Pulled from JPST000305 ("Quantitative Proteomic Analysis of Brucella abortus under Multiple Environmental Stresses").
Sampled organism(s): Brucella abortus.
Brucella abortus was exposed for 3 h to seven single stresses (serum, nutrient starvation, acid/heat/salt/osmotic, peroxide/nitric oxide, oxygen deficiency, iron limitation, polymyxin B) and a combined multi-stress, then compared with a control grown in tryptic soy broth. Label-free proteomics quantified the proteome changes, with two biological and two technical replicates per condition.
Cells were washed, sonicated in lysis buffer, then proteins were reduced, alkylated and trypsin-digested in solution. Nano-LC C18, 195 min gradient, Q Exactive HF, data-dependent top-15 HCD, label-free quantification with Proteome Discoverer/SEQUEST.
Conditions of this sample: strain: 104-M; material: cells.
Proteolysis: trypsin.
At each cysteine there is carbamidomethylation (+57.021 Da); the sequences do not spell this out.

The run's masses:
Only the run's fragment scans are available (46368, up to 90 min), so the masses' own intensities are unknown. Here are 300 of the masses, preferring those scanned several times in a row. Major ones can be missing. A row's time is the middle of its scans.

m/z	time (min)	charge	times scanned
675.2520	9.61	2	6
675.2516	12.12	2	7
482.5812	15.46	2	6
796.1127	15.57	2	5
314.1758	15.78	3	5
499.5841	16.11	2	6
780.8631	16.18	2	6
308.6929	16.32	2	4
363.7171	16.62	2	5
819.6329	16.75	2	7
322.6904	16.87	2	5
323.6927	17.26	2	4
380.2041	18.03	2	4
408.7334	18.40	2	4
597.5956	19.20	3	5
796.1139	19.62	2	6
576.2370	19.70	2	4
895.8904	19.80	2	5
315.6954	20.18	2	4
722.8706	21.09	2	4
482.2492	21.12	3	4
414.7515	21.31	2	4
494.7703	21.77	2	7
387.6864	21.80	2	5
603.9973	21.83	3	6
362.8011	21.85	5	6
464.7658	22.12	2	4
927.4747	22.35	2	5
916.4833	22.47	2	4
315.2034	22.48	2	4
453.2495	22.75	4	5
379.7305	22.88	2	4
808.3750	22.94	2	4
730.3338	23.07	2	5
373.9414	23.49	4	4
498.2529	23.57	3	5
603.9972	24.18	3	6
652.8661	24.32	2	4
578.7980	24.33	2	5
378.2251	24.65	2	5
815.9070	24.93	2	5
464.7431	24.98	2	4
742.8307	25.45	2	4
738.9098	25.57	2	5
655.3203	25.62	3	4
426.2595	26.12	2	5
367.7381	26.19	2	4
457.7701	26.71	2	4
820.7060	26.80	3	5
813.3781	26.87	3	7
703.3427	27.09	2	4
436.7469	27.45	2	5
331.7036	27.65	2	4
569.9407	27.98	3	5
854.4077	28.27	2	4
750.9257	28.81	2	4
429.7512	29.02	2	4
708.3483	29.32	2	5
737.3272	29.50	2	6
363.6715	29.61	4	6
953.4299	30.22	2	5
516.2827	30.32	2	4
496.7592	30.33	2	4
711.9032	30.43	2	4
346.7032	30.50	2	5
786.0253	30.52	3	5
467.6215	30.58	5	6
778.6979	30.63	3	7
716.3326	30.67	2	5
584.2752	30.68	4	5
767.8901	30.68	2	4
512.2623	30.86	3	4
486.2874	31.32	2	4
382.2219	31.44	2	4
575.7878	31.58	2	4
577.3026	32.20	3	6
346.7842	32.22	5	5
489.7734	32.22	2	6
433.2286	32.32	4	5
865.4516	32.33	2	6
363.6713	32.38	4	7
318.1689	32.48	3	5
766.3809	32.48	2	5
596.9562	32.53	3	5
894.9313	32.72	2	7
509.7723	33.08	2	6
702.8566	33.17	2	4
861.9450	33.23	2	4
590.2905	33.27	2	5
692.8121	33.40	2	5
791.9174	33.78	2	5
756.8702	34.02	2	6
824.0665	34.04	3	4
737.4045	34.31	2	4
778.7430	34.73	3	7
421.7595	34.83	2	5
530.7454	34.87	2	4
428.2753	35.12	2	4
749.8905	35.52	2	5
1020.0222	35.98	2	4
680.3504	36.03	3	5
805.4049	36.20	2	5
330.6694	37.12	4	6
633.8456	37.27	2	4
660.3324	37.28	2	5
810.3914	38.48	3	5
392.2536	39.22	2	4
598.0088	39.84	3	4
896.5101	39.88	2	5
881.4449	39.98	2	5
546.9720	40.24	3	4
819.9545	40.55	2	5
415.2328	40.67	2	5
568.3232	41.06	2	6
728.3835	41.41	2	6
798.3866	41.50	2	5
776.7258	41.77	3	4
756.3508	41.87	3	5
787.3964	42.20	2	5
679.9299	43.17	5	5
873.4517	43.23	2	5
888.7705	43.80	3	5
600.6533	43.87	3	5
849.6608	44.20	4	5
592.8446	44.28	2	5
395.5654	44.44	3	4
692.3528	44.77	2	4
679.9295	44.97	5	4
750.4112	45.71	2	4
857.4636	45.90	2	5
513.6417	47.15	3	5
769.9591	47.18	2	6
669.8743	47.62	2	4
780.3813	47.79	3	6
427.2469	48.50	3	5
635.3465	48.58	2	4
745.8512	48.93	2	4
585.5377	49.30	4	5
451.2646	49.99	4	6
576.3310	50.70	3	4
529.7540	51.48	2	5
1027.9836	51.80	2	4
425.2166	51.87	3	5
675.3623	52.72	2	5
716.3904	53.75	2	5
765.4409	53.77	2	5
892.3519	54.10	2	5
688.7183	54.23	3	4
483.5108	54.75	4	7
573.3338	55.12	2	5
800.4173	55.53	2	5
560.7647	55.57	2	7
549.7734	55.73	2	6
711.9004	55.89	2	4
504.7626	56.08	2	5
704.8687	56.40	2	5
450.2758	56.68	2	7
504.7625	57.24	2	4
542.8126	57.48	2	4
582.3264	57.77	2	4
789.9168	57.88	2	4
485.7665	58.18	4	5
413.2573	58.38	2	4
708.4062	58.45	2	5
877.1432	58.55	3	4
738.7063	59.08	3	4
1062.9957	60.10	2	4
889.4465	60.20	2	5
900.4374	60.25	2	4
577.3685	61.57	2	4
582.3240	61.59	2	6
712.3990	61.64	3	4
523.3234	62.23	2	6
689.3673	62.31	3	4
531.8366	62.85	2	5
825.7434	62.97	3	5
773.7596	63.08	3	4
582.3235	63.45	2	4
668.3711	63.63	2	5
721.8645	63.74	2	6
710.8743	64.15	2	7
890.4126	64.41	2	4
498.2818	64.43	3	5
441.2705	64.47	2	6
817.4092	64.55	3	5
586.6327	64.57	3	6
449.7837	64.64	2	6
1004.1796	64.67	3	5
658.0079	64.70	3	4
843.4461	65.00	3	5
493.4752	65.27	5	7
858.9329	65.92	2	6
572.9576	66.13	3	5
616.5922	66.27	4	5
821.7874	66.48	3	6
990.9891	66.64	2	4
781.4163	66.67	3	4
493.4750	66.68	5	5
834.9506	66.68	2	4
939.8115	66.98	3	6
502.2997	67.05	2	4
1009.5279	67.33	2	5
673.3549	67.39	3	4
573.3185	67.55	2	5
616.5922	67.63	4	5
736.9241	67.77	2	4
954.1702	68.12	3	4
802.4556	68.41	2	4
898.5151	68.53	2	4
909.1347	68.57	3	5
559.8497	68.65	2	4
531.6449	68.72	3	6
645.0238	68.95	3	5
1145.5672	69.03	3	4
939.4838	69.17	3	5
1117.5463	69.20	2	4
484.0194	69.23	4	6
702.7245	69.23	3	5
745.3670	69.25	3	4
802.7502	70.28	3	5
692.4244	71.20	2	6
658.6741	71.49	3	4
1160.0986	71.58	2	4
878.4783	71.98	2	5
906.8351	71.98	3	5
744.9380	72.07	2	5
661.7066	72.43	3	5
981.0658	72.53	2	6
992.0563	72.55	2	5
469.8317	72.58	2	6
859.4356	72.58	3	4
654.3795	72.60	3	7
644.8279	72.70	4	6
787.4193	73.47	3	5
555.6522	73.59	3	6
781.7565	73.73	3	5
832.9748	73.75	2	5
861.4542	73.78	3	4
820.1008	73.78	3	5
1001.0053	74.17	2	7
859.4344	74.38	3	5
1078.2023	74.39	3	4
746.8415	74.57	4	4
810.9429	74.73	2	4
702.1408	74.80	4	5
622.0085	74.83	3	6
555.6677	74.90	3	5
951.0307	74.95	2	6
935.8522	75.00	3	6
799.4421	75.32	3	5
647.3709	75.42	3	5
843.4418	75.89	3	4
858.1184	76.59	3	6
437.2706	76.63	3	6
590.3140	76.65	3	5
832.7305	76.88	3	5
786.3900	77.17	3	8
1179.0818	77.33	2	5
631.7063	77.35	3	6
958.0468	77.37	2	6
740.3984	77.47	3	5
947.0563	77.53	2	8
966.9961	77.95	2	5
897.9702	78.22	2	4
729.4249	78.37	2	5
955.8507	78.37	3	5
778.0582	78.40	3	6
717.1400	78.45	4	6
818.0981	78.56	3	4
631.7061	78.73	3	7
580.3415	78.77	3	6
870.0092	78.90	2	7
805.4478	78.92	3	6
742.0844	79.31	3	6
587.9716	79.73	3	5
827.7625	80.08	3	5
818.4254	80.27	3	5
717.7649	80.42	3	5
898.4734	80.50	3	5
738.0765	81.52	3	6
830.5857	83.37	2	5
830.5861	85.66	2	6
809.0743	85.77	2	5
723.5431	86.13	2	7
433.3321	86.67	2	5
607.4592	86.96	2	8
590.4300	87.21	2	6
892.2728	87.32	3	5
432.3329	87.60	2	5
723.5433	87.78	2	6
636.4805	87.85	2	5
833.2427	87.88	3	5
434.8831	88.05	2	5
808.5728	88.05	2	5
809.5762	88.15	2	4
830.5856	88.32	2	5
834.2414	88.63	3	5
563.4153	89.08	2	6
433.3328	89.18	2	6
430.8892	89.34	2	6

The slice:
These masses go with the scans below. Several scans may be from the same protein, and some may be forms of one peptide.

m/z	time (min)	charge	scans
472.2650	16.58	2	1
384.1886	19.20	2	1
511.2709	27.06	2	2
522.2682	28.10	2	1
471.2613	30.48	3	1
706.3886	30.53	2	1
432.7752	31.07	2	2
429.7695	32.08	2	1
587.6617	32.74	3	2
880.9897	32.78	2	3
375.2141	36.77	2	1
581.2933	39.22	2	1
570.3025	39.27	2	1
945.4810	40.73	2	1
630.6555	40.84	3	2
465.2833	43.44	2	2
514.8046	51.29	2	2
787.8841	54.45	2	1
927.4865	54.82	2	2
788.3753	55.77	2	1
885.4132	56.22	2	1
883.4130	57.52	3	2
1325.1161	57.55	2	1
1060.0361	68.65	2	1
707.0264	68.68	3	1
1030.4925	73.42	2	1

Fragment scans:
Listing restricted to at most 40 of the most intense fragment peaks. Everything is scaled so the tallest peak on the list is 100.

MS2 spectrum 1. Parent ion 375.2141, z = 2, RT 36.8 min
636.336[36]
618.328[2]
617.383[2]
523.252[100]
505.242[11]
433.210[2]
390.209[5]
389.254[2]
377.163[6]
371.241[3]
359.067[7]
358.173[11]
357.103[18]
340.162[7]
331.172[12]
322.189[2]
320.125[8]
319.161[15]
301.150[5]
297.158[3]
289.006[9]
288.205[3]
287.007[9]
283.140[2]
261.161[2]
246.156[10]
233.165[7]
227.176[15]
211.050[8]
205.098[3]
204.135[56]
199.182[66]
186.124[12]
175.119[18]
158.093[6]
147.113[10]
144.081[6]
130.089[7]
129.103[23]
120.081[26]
Interpreted peaks: 523.252 -> y5; 199.182 -> a2; 204.135 -> y2; 636.336 -> y6; 120.081 -> immonium F; 129.103 -> y1-H2O; 319.161 -> y3; 227.176 -> b2; 186.124 -> y2-H2O; 505.242 -> y5-H2O; 358.173 -> y4-H2O; 147.113 -> y1; 320.125 -> internal-FGD; 233.165 -> internal-LF-CO; 301.150 -> y3-H2O; 205.098 -> internal-FG; 261.161 -> internal-LF; 618.328 -> y6-H2O; 433.210 -> internal-LFGD
Leading candidate: ILFGDGK
Posterior probability: 99%

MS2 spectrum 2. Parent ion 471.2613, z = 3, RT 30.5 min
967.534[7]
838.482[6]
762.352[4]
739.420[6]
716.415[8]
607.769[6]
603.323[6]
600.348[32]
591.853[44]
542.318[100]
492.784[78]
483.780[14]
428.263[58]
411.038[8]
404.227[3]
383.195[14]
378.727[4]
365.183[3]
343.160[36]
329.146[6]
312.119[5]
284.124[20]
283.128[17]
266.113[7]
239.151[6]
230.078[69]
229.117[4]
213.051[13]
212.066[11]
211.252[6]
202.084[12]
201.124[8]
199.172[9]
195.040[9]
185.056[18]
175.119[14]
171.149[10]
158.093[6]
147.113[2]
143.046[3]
Interpreted peaks: 542.318 -> y10^2; 492.784 -> y9^2; 230.078 -> b2; 428.263 -> y8^2; 591.853 -> y11^2; 600.348 -> y6; 483.780 -> y9-H2O^2; 175.119 -> y1; 213.051 -> b2-NH3; 202.084 -> a2; 212.066 -> b2-H2O; 201.124 -> internal-VT; 967.534 -> y9-NH3; 158.093 -> y1-NH3; 329.146 -> b3; 739.420 -> y7-NH3; 312.119 -> b3-NH3; 378.727 -> y7^2; 229.117 -> internal-VE; 404.227 -> y4
Leading candidate: DNVVEVRPVTGAR
Posterior probability: 99%

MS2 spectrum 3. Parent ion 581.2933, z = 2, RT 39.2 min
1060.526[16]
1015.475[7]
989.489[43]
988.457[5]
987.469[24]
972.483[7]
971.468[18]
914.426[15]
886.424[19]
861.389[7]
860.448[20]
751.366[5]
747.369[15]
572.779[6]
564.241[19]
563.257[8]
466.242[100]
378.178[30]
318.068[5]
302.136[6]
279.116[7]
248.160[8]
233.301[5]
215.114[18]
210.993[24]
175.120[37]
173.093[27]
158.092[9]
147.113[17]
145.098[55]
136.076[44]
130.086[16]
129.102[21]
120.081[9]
Interpreted peaks: none made
Leading candidate: no reliable match

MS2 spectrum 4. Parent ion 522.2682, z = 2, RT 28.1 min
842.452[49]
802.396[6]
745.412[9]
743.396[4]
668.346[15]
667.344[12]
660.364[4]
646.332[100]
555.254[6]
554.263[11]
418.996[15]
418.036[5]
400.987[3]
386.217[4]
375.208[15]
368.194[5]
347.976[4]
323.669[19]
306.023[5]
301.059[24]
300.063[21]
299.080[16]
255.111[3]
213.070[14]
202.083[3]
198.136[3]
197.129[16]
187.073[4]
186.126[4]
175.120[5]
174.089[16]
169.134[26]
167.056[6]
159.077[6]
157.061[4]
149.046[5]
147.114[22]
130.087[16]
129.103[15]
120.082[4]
Interpreted peaks: none made
Leading candidate: unassigned

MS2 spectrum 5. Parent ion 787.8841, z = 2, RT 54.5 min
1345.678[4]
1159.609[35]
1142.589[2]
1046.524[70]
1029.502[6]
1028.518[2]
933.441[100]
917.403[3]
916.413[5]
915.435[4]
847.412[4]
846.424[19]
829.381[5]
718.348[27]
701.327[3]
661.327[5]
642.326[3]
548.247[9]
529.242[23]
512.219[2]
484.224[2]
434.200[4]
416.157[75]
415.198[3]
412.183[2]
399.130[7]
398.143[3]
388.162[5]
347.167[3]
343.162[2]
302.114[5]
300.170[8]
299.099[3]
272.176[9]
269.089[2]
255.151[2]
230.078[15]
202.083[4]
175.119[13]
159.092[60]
Interpreted peaks: 933.441 -> y9; 416.157 -> b3; 1046.524 -> y10; 159.092 -> immonium W; 1159.609 -> y11; 718.348 -> y7; 529.242 -> b4; 230.078 -> b2; 175.119 -> y1; 548.247 -> y5; 272.176 -> internal-WL-CO; 300.170 -> internal-WL; 399.130 -> b3-NH3; 1029.502 -> y10-NH3; 302.114 -> internal-DW; 388.162 -> a3; 916.413 -> y9-NH3; 661.327 -> y6; 829.381 -> y8-NH3; 434.200 -> y4; 915.435 -> y9-H2O; 202.083 -> a2; 1345.678 -> y12; 347.167 -> y3; 415.198 -> y8-NH3^2; 701.327 -> y7-NH3; 642.326 -> b5; 398.143 -> b3-H2O; 512.219 -> b4-NH3; 1142.589 -> y11-NH3; 1028.518 -> y10-H2O
Leading candidate: NDWLISQGLNSGDR
Posterior probability: 99%

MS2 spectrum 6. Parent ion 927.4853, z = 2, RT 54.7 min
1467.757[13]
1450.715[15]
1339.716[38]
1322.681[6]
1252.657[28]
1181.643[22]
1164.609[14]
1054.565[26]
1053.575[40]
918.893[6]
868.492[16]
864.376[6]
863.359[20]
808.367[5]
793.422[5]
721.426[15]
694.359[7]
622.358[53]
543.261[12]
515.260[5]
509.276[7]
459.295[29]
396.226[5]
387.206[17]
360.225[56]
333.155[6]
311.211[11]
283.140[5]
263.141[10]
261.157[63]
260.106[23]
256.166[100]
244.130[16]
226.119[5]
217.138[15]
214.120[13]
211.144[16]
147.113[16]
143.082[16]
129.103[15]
Interpreted peaks: 256.166 -> b3; 261.157 -> y2; 360.225 -> y3; 622.358 -> y5; 1053.575 -> y9; 1339.716 -> y12; 459.295 -> y4; 1252.657 -> y11; 260.106 -> internal-MQ; 1181.643 -> y10; 387.206 -> b4; 244.130 -> y2-NH3; 143.082 -> b2; 868.492 -> y7; 147.113 -> y1; 721.426 -> y6; 129.103 -> y1-H2O; 1164.609 -> y10-NH3; 1467.757 -> y13; 214.120 -> internal-VN; 263.141 -> internal-VY; 509.276 -> internal-FVYV; 1322.681 -> y12-NH3; 333.155 -> internal-GQF; 515.260 -> b5
Leading candidate: AALMQSAQGQFVYVVNK
Posterior probability: 99%

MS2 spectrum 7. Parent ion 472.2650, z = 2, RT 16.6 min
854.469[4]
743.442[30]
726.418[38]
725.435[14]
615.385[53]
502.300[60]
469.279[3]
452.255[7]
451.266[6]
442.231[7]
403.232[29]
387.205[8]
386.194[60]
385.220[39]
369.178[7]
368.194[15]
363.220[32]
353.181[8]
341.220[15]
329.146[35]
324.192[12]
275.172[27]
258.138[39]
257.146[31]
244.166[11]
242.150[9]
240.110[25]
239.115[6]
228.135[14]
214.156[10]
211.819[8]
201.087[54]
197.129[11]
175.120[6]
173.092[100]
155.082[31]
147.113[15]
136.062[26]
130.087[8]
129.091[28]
Interpreted peaks: 173.092 -> a2; 502.300 -> y4; 201.087 -> b2; 615.385 -> y5; 385.220 -> y3-H2O; 726.418 -> y6-NH3; 329.146 -> b3; 743.442 -> y6; 403.232 -> y3; 275.172 -> y2; 341.220 -> internal-QLV; 147.113 -> y1; 228.135 -> internal-VQ; 214.156 -> internal-QL-CO; 242.150 -> internal-QL; 130.087 -> y1-NH3; 442.231 -> b4; 854.469 -> y7-H2O; 469.279 -> internal-QLVQ
Leading candidate: AEQLVQQK
Posterior probability: 99%

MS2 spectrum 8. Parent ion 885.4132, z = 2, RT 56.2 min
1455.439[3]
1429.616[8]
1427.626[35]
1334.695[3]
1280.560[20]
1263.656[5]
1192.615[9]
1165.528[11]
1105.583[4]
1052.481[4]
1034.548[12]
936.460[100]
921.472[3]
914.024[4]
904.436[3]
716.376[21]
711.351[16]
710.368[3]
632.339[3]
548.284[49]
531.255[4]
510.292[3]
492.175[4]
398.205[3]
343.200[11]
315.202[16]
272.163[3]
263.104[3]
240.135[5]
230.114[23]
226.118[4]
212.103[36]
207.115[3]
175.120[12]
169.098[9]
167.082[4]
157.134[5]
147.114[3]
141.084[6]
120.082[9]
Interpreted peaks: 936.460 -> y7; 548.284 -> y4; 212.103 -> b3-H2O; 1427.626 -> y11; 230.114 -> b3; 1280.560 -> y10; 315.202 -> a4; 711.351 -> y5; 175.120 -> y1; 343.200 -> b4; 1165.528 -> y9; 120.082 -> immonium F; 226.118 -> internal-PQ; 492.175 -> internal-FDND; 531.255 -> y4-NH3; 263.104 -> internal-FD; 272.163 -> internal-SAI
Leading candidate: ASAIFDNDPQYPFER
Posterior probability: 99%

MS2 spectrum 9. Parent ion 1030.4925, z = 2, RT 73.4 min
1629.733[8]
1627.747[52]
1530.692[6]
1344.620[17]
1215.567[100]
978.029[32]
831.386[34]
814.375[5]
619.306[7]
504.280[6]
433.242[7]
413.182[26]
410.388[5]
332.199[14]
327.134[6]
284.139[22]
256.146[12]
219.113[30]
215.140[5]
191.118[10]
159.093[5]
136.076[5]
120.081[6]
Interpreted peaks: 1215.567 -> y10; 1627.747 -> y13; 831.386 -> y7; 219.113 -> b2; 413.182 -> internal-PWE; 284.139 -> internal-PW; 1344.620 -> y11; 332.199 -> b3; 256.146 -> internal-PW-CO; 191.118 -> a2; 619.306 -> y5; 433.242 -> b4; 504.280 -> y4; 120.081 -> immonium F; 1530.692 -> y12; 814.375 -> y13^2; 215.140 -> internal-LT; 159.093 -> immonium W
Leading candidate: AFLTPWEPTWPDDDLTR
Posterior probability: 99%

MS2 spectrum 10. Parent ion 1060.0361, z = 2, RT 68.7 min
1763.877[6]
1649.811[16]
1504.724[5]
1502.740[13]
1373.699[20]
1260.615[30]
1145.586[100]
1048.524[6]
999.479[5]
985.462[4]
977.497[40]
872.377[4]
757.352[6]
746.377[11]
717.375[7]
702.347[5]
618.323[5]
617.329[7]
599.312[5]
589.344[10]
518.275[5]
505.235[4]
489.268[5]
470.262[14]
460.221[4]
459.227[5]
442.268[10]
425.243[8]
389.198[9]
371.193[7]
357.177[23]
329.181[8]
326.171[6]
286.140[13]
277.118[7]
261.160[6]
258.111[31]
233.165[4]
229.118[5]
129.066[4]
Interpreted peaks: 1145.586 -> y10; 977.497 -> y8; 258.111 -> b3; 1260.615 -> y11; 357.177 -> b4; 1373.699 -> y12; 1649.811 -> y14; 470.262 -> b5; 286.140 -> internal-GEV; 1502.740 -> y13; 746.377 -> b7; 442.268 -> a5; 329.181 -> a4; 277.118 -> internal-FE; 617.329 -> b6; 717.375 -> y6; 326.171 -> internal-IDP; 1048.524 -> y9; 261.160 -> internal-LF; 702.347 -> internal-PYQAEL; 229.118 -> internal-EV; 489.268 -> internal-EVLF; 460.221 -> internal-APYQ; 129.066 -> b2; 233.165 -> internal-LF-CO
Leading candidate: AGEVLFEIDPAPYQAELEK
Posterior probability: 99%

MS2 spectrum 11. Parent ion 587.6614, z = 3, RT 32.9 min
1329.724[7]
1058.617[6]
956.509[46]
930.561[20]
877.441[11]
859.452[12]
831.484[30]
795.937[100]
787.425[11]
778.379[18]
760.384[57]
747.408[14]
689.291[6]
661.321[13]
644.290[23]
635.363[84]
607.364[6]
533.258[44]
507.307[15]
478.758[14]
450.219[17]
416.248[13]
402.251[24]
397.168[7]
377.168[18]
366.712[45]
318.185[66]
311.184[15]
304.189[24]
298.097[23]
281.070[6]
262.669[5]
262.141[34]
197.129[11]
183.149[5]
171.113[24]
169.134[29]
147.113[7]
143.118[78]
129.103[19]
Interpreted peaks: 795.937 -> y15^2; 635.363 -> internal-PGRPVQ; 143.118 -> a2; 760.384 -> y7; 956.509 -> y9; 533.258 -> y5; 262.141 -> y2; 169.134 -> internal-VP-CO; 171.113 -> b2; 644.290 -> y6-NH3; 129.103 -> y1-H2O; 377.168 -> y3; 311.184 -> internal-PGR; 507.307 -> internal-PGRPV; 478.758 -> y9^2; 747.408 -> y14^2; 661.321 -> y6; 859.452 -> y8; 197.129 -> internal-VP; 787.425 -> y15-NH3^2; 147.113 -> y1
Leading candidate: AVPGRPVQPVVQGVDDK
Posterior probability: 99%

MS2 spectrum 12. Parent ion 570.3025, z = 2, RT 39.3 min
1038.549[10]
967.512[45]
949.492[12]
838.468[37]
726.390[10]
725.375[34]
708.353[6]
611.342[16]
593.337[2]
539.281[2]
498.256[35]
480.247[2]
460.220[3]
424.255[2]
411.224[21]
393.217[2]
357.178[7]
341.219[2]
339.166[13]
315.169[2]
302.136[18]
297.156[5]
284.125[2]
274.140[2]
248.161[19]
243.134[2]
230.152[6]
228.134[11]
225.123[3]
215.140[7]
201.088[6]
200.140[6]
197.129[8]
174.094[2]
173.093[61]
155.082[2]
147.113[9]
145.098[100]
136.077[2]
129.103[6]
Interpreted peaks: 145.098 -> a2; 173.093 -> b2; 967.512 -> y8; 838.468 -> y7; 498.256 -> y4; 411.224 -> y3; 248.161 -> y2; 302.136 -> b3; 611.342 -> y5; 339.166 -> internal-ELN-H2O; 228.134 -> internal-LN; 1038.549 -> y9; 147.113 -> y1; 357.178 -> internal-ELN; 215.140 -> internal-EL-CO; 708.353 -> y6-NH3; 129.103 -> y1-H2O; 200.140 -> internal-LN-CO; 201.088 -> internal-AE; 230.152 -> y2-H2O; 297.156 -> internal-NLS-H2O; 225.123 -> internal-EL-H2O; 480.247 -> y4-H2O; 274.140 -> a3; 593.337 -> y5-H2O; 284.125 -> b3-H2O; 315.169 -> internal-NLS; 155.082 -> b2-H2O; 136.077 -> immonium Y; 341.219 -> internal-LNL; 393.217 -> y3-H2O; 174.094 -> b2+i; 243.134 -> internal-EL
Leading candidate: TAELNLSYTK
Posterior probability: 99%

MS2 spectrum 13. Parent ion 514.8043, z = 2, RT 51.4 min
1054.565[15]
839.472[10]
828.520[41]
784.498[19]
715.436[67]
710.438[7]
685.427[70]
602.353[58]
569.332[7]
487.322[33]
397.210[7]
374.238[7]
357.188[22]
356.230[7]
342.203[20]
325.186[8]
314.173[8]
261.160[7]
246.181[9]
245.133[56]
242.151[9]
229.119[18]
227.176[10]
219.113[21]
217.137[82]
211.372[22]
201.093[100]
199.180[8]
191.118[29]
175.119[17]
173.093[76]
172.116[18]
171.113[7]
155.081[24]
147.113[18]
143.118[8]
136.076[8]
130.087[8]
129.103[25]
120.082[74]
Interpreted peaks: 173.093 -> a2; 715.436 -> y6; 602.353 -> y5; 828.520 -> y7; 487.322 -> y4; 129.103 -> y1-H2O; 342.203 -> internal-ILD; 147.113 -> y1; 246.181 -> y2; 314.173 -> b3; 130.087 -> y1-NH3; 374.238 -> y3; 356.230 -> y3-H2O
Leading candidate: AEILDIQVK
Posterior probability: 99%

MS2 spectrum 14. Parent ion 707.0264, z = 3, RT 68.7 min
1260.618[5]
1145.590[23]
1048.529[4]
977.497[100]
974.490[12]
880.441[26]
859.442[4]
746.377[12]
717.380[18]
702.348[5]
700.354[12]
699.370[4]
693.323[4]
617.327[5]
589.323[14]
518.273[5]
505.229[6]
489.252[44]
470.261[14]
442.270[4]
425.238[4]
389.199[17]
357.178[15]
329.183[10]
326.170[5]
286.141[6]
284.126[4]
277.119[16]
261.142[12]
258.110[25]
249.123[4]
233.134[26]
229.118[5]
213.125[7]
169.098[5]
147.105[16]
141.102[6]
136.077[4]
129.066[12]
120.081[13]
Same neutral mass as scan 10, at another charge and at about the same time. The peaks in common include that scan's b5, b6, b7, y6, y8, y9, y10 and y11.
Interpreted peaks: 977.497 -> y8; 489.252 -> y8^2; 880.441 -> y7; 258.110 -> b3; 1145.590 -> y10; 717.380 -> y6; 277.119 -> internal-FE; 357.178 -> b4; 470.261 -> b5; 589.323 -> y5; 120.081 -> immonium F; 129.066 -> b2; 746.377 -> b7; 974.490 -> b9; 700.354 -> y6-NH3; 329.183 -> a4; 505.229 -> internal-FEID; 141.102 -> internal-PA-CO; 286.141 -> internal-GEV; 229.118 -> internal-EV; 326.170 -> internal-IDP; 1260.618 -> y11; 702.348 -> internal-PYQAEL; 617.327 -> b6; 169.098 -> internal-PA; 518.273 -> y4; 284.126 -> internal-DPA; 859.442 -> b8; 699.370 -> y6-H2O; 1048.529 -> y9; 136.077 -> immonium Y; 249.123 -> internal-FE-CO; 442.270 -> a5
Leading candidate: AGEVLFEIDPAPYQAELEK
Posterior probability: 99%

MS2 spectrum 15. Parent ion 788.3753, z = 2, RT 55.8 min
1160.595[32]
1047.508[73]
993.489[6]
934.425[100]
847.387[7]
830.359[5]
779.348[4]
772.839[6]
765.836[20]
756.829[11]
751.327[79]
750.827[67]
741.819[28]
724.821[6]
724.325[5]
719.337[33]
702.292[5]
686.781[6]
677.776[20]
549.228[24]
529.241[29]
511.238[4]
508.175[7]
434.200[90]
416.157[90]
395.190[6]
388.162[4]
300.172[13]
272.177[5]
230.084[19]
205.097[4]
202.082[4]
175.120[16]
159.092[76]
Relative to scan 5, this peptide measures about 0.98 Da heavier. Recurring here: that scan's b3, b4, y1 and y4. Shifted by that mass: scan 5's y5 to 549.228, y7 to 719.337, y9 to 934.425, y10 to 1047.508, y11 to 1160.595.
Interpreted peaks: 934.425 -> y9; 416.157 -> b3; 434.200 -> y4; 159.092 -> immonium W; 1047.508 -> y10; 719.337 -> y7; 1160.595 -> y11; 529.241 -> b4; 549.228 -> y5; 175.120 -> y1; 300.172 -> internal-WL; 847.387 -> y8; 830.359 -> y8-NH3; 272.177 -> internal-WL-CO; 388.162 -> a3; 202.082 -> a2
Leading candidate: NDWLISQGLN[Deamidated]SGDR
Posterior probability: 99%

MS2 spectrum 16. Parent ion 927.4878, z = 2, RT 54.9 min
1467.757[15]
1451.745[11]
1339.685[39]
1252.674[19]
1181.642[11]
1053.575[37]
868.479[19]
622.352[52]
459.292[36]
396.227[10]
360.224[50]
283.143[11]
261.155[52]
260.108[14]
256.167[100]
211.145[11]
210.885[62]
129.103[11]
The same precursor as scan 6 and at about the same time. The peaks in common include scan 6's y3, y4, y5, y7, y9, y10, y11 and y13.
Interpreted peaks: 256.167 -> b3; 261.155 -> y2; 622.352 -> y5; 360.224 -> y3; 1339.685 -> y12; 1053.575 -> y9; 459.292 -> y4; 1252.674 -> y11; 868.479 -> y7; 1467.757 -> y13; 260.108 -> internal-MQ; 1181.642 -> y10; 129.103 -> y1-H2O
Leading candidate: AALMQSAQGQFVYVVNK
Posterior probability: 99%

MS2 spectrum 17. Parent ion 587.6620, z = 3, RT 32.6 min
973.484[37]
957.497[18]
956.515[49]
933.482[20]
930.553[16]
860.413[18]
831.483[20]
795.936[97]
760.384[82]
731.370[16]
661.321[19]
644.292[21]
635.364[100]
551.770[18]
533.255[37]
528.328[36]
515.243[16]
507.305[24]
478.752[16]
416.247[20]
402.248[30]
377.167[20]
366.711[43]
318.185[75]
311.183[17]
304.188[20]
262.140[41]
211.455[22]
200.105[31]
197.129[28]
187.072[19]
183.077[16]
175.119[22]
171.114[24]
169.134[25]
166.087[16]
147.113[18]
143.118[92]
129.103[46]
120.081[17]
The same precursor as scan 11 and at about the same time. The peaks in common include that scan's y2, y3, y5, y6, y7, y9, y9^2 and y15^2.
Interpreted peaks: 635.364 -> internal-PGRPVQ; 795.936 -> y15^2; 143.118 -> a2; 760.384 -> y7; 956.515 -> y9; 129.103 -> y1-H2O; 262.140 -> y2; 533.255 -> y5; 197.129 -> internal-VP; 169.134 -> internal-VP-CO; 507.305 -> internal-PGRPV; 171.114 -> b2; 644.292 -> y6-NH3; 377.167 -> y3; 661.321 -> y6; 147.113 -> y1; 311.183 -> internal-PGR; 478.752 -> y9^2; 515.243 -> y5-H2O
Leading candidate: AVPGRPVQPVVQGVDDK
Posterior probability: 99%

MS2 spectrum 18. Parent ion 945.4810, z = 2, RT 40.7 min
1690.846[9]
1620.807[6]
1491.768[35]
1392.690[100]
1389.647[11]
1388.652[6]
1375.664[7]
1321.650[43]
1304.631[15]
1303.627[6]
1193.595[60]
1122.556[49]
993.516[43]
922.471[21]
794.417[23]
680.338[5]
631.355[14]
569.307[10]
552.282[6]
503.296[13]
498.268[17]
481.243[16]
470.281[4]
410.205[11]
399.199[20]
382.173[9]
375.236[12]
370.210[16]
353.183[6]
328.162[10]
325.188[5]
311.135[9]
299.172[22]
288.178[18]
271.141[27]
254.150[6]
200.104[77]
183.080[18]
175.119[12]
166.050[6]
Interpreted peaks: 1392.690 -> y12; 200.104 -> b2; 1193.595 -> y10; 1122.556 -> y9; 993.516 -> y8; 1321.650 -> y11; 1491.768 -> y13; 271.141 -> b3; 794.417 -> y6; 299.172 -> internal-AQV; 922.471 -> y7; 399.199 -> b4; 498.268 -> b5; 481.243 -> b5-NH3; 370.210 -> internal-AQVA; 1304.631 -> y11-NH3; 631.355 -> y5; 503.296 -> y4; 375.236 -> y3; 175.119 -> y1; 328.162 -> internal-QAQ; 569.307 -> b6; 1690.846 -> y15; 382.173 -> b4-NH3; 1375.664 -> y12-NH3; 552.282 -> b6-NH3; 680.338 -> b7-NH3
Leading candidate: AQAQVAQAEAQYQQSIR
Posterior probability: 99%

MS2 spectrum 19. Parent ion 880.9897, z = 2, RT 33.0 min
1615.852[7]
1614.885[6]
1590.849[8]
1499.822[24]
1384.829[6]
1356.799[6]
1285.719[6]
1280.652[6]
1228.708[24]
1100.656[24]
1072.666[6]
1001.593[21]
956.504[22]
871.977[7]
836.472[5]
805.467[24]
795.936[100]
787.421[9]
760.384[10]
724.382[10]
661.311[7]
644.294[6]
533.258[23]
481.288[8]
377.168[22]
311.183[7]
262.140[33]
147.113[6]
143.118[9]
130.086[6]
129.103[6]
Same neutral mass as scan 17, in a different charge state and at about the same time. The peaks in common include scan 17's y1, y2, y3, y5, y6, y7, y9 and y15^2.
Interpreted peaks: 795.936 -> y15^2; 262.140 -> y2; 1228.708 -> b12; 1100.656 -> b11; 1499.822 -> b15; 805.467 -> b8; 533.258 -> y5; 377.168 -> y3; 956.504 -> y9; 1001.593 -> b10; 760.384 -> y7; 143.118 -> a2; 787.421 -> y15-NH3^2; 1590.849 -> y15; 481.288 -> b5; 871.977 -> precursor-H2O^2; 661.311 -> y6; 311.183 -> internal-PGR; 1384.829 -> b14; 644.294 -> y6-NH3; 147.113 -> y1; 1072.666 -> a11; 1614.885 -> b16; 130.086 -> y1-NH3; 1285.719 -> b13; 129.103 -> y1-H2O; 836.472 -> y16-H2O^2
Leading candidate: AVPGRPVQPVVQGVDDK
Posterior probability: 99%

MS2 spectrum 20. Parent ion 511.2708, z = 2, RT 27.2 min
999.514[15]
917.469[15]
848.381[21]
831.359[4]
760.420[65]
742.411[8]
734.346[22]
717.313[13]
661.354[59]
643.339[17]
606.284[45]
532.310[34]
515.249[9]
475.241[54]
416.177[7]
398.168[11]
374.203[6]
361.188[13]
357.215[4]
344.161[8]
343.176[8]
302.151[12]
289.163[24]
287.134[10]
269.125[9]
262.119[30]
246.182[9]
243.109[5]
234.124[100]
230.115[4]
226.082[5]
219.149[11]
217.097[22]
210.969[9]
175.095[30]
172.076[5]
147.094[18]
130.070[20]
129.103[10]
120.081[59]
Interpreted peaks: 234.124 -> a2; 760.420 -> y7; 120.081 -> immonium F; 661.354 -> y6; 532.310 -> y5; 262.119 -> b2; 643.339 -> y6-H2O; 361.188 -> b3; 287.134 -> internal-GTQ; 129.103 -> y1-H2O; 246.182 -> y2; 269.125 -> internal-GTQ-H2O; 343.176 -> b3-H2O; 344.161 -> b3-NH3; 742.411 -> y7-H2O; 416.177 -> internal-EGTQ; 357.215 -> y3-NH3; 230.115 -> internal-TQ
Leading candidate: NFVEGTQVK
Posterior probability: 99%

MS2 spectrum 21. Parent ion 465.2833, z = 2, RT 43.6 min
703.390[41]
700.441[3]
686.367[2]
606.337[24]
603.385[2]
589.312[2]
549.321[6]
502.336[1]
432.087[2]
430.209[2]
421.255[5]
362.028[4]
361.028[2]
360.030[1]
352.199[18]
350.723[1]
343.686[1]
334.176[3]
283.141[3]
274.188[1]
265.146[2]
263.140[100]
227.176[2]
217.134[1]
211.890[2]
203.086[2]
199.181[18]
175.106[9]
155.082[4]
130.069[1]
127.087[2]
Interpreted peaks: 703.390 -> y6; 606.337 -> y5; 199.181 -> a2; 352.199 -> y6^2; 549.321 -> y4; 421.255 -> y3; 155.082 -> internal-PG; 283.141 -> internal-PGQ; 227.176 -> b2; 430.209 -> internal-PGQF; 686.367 -> y6-NH3; 589.312 -> y5-NH3; 127.087 -> internal-PG-CO; 343.686 -> y6-NH3^2; 274.188 -> y2
Leading candidate: LIPGQFVR
Posterior probability: 99%

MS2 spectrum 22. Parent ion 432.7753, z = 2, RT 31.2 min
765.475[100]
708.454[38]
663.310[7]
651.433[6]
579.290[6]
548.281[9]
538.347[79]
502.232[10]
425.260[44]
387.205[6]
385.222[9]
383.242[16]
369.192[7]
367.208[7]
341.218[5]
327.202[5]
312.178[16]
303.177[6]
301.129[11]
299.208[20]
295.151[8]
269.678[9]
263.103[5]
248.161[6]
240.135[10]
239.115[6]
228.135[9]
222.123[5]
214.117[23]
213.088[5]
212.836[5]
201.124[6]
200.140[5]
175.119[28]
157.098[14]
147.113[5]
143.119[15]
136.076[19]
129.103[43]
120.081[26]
Interpreted peaks: 765.475 -> y7; 538.347 -> y4; 425.260 -> y3; 129.103 -> a2; 708.454 -> y6; 175.119 -> y1; 214.117 -> b3; 299.208 -> a4; 312.178 -> y2; 383.242 -> y7^2; 157.098 -> b2; 228.135 -> internal-GGI; 269.678 -> y4^2; 295.151 -> y2-NH3; 651.433 -> y5; 341.218 -> internal-GGIL; 327.202 -> b4
Leading candidate: VGGILLHR
Posterior probability: 99%

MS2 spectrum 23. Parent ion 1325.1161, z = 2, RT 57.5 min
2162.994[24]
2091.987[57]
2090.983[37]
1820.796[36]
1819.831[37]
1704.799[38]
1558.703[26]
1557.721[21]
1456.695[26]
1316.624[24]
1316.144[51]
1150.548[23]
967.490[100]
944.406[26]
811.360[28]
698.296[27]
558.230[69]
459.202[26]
Interpreted peaks: 967.490 -> y9; 558.230 -> b5; 2091.987 -> y20+i; 1704.799 -> y16; 2090.983 -> y20; 1819.831 -> y17; 811.360 -> b8-H2O; 698.296 -> b7-H2O; 1456.695 -> y14; 944.406 -> b9; 1557.721 -> y15
Leading candidate: AYDHAGTIDFTSSSLDTETGTFGVR selected as M+1
Posterior probability: 90%

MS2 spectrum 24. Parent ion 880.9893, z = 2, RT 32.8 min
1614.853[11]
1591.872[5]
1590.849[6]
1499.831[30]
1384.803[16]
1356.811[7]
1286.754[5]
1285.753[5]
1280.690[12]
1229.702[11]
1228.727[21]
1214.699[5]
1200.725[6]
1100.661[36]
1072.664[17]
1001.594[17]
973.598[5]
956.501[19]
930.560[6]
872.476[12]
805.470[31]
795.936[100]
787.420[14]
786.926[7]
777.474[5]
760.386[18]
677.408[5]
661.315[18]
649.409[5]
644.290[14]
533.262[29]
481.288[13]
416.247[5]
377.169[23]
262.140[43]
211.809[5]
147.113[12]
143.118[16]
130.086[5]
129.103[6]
Same neutral mass as scan 17, at another charge and at about the same time. Shared peaks include scan 17's y1, y2, y3, y5, y6, y7, y9 and y15^2.
Interpreted peaks: 795.936 -> y15^2; 262.140 -> y2; 1100.661 -> b11; 805.470 -> b8; 1499.831 -> b15; 533.262 -> y5; 377.169 -> y3; 1228.727 -> b12; 956.501 -> y9; 661.315 -> y6; 760.386 -> y7; 1001.594 -> b10; 1072.664 -> a11; 143.118 -> a2; 1384.803 -> b14; 787.420 -> y15-NH3^2; 644.290 -> y6-NH3; 481.288 -> b5; 1280.690 -> y12; 147.113 -> y1; 872.476 -> precursor-NH3^2; 1614.853 -> b16; 1356.811 -> a14; 786.926 -> y15-H2O^2; 129.103 -> y1-H2O; 1590.849 -> y15; 1200.725 -> a12; 677.408 -> b7; 973.598 -> a10; 1286.754 -> b13+i; 130.086 -> y1-NH3; 777.474 -> a8; 1285.753 -> b13
Leading candidate: AVPGRPVQPVVQGVDDK
Posterior probability: 99%

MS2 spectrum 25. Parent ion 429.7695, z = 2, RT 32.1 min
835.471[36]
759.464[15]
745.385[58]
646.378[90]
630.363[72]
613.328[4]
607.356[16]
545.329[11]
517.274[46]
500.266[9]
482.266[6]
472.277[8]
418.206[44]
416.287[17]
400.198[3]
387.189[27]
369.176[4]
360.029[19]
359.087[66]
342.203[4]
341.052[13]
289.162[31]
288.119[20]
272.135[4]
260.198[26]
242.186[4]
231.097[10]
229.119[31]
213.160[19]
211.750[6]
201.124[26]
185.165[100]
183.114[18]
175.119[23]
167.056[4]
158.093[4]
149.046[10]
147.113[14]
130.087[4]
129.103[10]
Interpreted peaks: 185.165 -> a2; 646.378 -> y6; 387.189 -> internal-TEGV; 260.198 -> y2; 288.119 -> internal-TEG; 213.160 -> b2; 416.287 -> y4; 759.464 -> y7; 147.113 -> y1; 545.329 -> y5; 129.103 -> y1-H2O; 482.266 -> b5-H2O; 242.186 -> y2-H2O; 130.087 -> y1-NH3
Leading candidate: VITEGVIK
Posterior probability: 99%
Another precursor seems to contribute: LDLVENR/2 at m/z 429.74, with 175.119 -> y1; 229.119 -> b2; 289.162 -> y2; 342.203 -> b3; 418.206 -> y3; 517.274 -> y4; 630.363 -> y5; 745.385 -> y6

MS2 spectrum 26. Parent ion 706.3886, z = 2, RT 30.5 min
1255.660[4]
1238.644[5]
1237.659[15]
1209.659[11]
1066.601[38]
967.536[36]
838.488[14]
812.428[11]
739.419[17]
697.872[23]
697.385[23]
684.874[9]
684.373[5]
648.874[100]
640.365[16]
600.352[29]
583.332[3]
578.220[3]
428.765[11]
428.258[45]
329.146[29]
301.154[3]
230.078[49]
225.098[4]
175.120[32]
The same neutral mass as scan 2, in a different charge state and at about the same time. The peaks in common include scan 2's b2, b3, y1 and y6.
Interpreted peaks: 648.874 -> y12^2; 230.078 -> b2; 1066.601 -> y10-NH3; 967.536 -> y9-NH3; 175.120 -> y1; 329.146 -> b3; 600.352 -> y6; 697.385 -> precursor-H2O^2; 697.872 -> precursor-NH3^2; 739.419 -> y7-NH3; 640.365 -> y12-NH3^2; 1237.659 -> b12; 838.488 -> y8-NH3; 1209.659 -> a12; 812.428 -> b7; 301.154 -> a3
Leading candidate: DNVVEVRPVTGAR
Posterior probability: 99%

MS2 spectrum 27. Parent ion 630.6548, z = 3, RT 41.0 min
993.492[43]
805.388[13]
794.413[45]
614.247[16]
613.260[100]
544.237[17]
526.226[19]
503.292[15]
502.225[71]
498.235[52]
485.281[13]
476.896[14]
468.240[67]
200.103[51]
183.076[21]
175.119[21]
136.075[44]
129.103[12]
The same neutral mass as scan 18, in a different charge state and at about the same time. The peaks in common include scan 18's b2, y1, y4 and y6.
Interpreted peaks: 200.103 -> b2; 794.413 -> y6; 136.075 -> immonium Y; 183.076 -> b2-NH3; 175.119 -> y1; 503.292 -> y4; 485.281 -> y4-H2O
Leading candidate: AQAQVAQAEAQYQQSIR
Posterior probability: 90%

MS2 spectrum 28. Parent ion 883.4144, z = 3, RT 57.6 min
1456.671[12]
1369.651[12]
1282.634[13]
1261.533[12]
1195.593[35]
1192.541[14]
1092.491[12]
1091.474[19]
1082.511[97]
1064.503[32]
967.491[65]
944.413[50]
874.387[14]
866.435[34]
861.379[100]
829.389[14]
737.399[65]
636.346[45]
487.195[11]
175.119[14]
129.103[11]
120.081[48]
Interpreted peaks: 1082.511 -> y10; 737.399 -> y7; 967.491 -> y9; 944.413 -> b9; 120.081 -> immonium F; 636.346 -> y6; 1195.593 -> y11; 866.435 -> y8; 1064.503 -> y10-H2O; 1091.474 -> b10; 175.119 -> y1; 1192.541 -> b11; 829.389 -> b8; 1282.634 -> y12; 1261.533 -> b12-H2O; 1456.671 -> y14; 1369.651 -> y13; 487.195 -> b4
Leading candidate: AYDHAGTIDFTSSSLDTETGTFGVR
Posterior probability: 99%

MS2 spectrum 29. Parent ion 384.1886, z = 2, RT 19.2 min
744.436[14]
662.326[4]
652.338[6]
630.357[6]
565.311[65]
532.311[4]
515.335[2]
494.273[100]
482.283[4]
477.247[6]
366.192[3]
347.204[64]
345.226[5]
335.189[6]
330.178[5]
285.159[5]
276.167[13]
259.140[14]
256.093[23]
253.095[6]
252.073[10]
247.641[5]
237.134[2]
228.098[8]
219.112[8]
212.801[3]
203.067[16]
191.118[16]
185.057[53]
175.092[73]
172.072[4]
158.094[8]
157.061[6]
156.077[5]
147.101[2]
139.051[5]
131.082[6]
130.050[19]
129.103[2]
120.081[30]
Interpreted peaks: 494.273 -> y4; 565.311 -> y5; 347.204 -> y3; 185.057 -> b2-H2O; 120.081 -> immonium F; 256.093 -> b3-H2O; 203.067 -> b2; 191.118 -> internal-AF-CO; 259.140 -> y2-NH3; 276.167 -> y2; 158.094 -> y1-NH3; 219.112 -> internal-AF; 477.247 -> y4-NH3; 652.338 -> y6; 330.178 -> y3-NH3; 247.641 -> y4^2
Leading candidate: DSAFATR
Posterior probability: 99%

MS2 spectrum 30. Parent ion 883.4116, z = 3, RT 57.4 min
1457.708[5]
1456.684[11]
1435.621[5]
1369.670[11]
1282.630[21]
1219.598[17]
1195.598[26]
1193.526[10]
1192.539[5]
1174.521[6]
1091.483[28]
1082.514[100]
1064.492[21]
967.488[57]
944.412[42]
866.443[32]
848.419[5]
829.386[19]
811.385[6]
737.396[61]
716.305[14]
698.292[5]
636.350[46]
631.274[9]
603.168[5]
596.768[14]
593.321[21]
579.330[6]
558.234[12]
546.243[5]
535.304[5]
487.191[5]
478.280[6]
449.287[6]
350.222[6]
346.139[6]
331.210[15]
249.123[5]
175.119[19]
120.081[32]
The same precursor as scan 28 and at about the same time. The peaks in common include scan 28's y7, y8, y9, y10, y11, y12, y13 and y14.
Interpreted peaks: 1082.514 -> y10; 737.396 -> y7; 967.488 -> y9; 636.350 -> y6; 944.412 -> b9; 866.443 -> y8; 120.081 -> immonium F; 1091.483 -> b10; 1195.598 -> y11; 1282.630 -> y12; 1064.492 -> y10-H2O; 175.119 -> y1; 829.386 -> b8; 331.210 -> y3; 596.768 -> b11^2; 716.305 -> b7; 558.234 -> b5; 1456.684 -> y14; 1369.670 -> y13; 631.274 -> b12-H2O^2; 811.385 -> b8-H2O; 579.330 -> y5; 1174.521 -> b11-H2O; 478.280 -> y4; 1192.539 -> b11; 698.292 -> b7-H2O; 487.191 -> b4; 1435.621 -> b14-H2O; 249.123 -> internal-FT; 546.243 -> b10^2; 848.419 -> y8-H2O
Leading candidate: AYDHAGTIDFTSSSLDTETGTFGVR
Posterior probability: 99%

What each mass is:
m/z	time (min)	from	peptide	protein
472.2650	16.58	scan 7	AEQLVQQK	HlyD family secretion protein (Q57F67)
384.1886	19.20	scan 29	DSAFATR	HlyD family secretion protein (Q57F67)
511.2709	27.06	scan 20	NFVEGTQVK	HlyD family secretion protein (Q57F67)
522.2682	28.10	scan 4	no label	-
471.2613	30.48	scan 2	DNVVEVRPVTGAR	HlyD family secretion protein (Q57F67)
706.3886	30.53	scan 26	DNVVEVRPVTGAR	HlyD family secretion protein (Q57F67)
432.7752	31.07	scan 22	VGGILLHR	HlyD family secretion protein (Q57F67)
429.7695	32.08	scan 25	VITEGVIK	HlyD family secretion protein (Q57F67)
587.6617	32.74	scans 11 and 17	AVPGRPVQPVVQGVDDK	HlyD family secretion protein (Q57F67)
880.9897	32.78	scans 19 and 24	AVPGRPVQPVVQGVDDK	HlyD family secretion protein (Q57F67)
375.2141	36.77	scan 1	ILFGDGK	HlyD family secretion protein (Q57F67)
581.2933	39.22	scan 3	no label	-
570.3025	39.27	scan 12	TAELNLSYTK	HlyD family secretion protein (Q57F67)
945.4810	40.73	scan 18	AQAQVAQAEAQYQQSIR	HlyD family secretion protein (Q57F67)
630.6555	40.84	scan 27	AQAQVAQAEAQYQQSIR	HlyD family secretion protein (Q57F67)
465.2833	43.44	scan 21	LIPGQFVR	HlyD family secretion protein (Q57F67)
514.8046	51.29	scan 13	AEILDIQVK	HlyD family secretion protein (Q57F67)
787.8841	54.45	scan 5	NDWLISQGLNSGDR	HlyD family secretion protein (Q57F67)
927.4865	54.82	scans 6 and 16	AALMQSAQGQFVYVVNK	HlyD family secretion protein (Q57F67)
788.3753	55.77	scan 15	NDWLISQGLN[Deamidated]SGDR	HlyD family secretion protein (Q57F67)
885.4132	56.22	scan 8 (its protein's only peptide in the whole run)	ASAIFDNDPQYPFER	Agmatinase, hypothetical (Q57DW3) (rests on one peptide)
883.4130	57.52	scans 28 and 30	AYDHAGTIDFTSSSLDTETGTFGVR	HlyD family secretion protein (Q57F67)
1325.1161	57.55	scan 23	AYDHAGTIDFTSSSLDTETGTFGVR selected as M+1	HlyD family secretion protein (Q57F67)
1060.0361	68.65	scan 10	AGEVLFEIDPAPYQAELEK	HlyD family secretion protein (Q57F67)
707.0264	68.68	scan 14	AGEVLFEIDPAPYQAELEK	HlyD family secretion protein (Q57F67)
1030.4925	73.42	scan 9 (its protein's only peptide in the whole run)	AFLTPWEPTWPDDDLTR	Acetyltransferase, GNAT family (Q57EN9) (rests on one peptide)

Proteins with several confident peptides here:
- Scans 1, 2, 5, 6, 7, 10, 11, 12, 13, 14, 15, 16, 17, 18, 19, 20, 21, 22, 23, 24, 25, 26, 27, 28, 29 and 30: 16 peptides of HlyD family secretion protein (BruAb1_0317, Q57F67). These scans cover residues 71-123, 128-135, 143-149, 165-174, 247-278, 288-304, 312-341 and 345-383 of its 397 residues.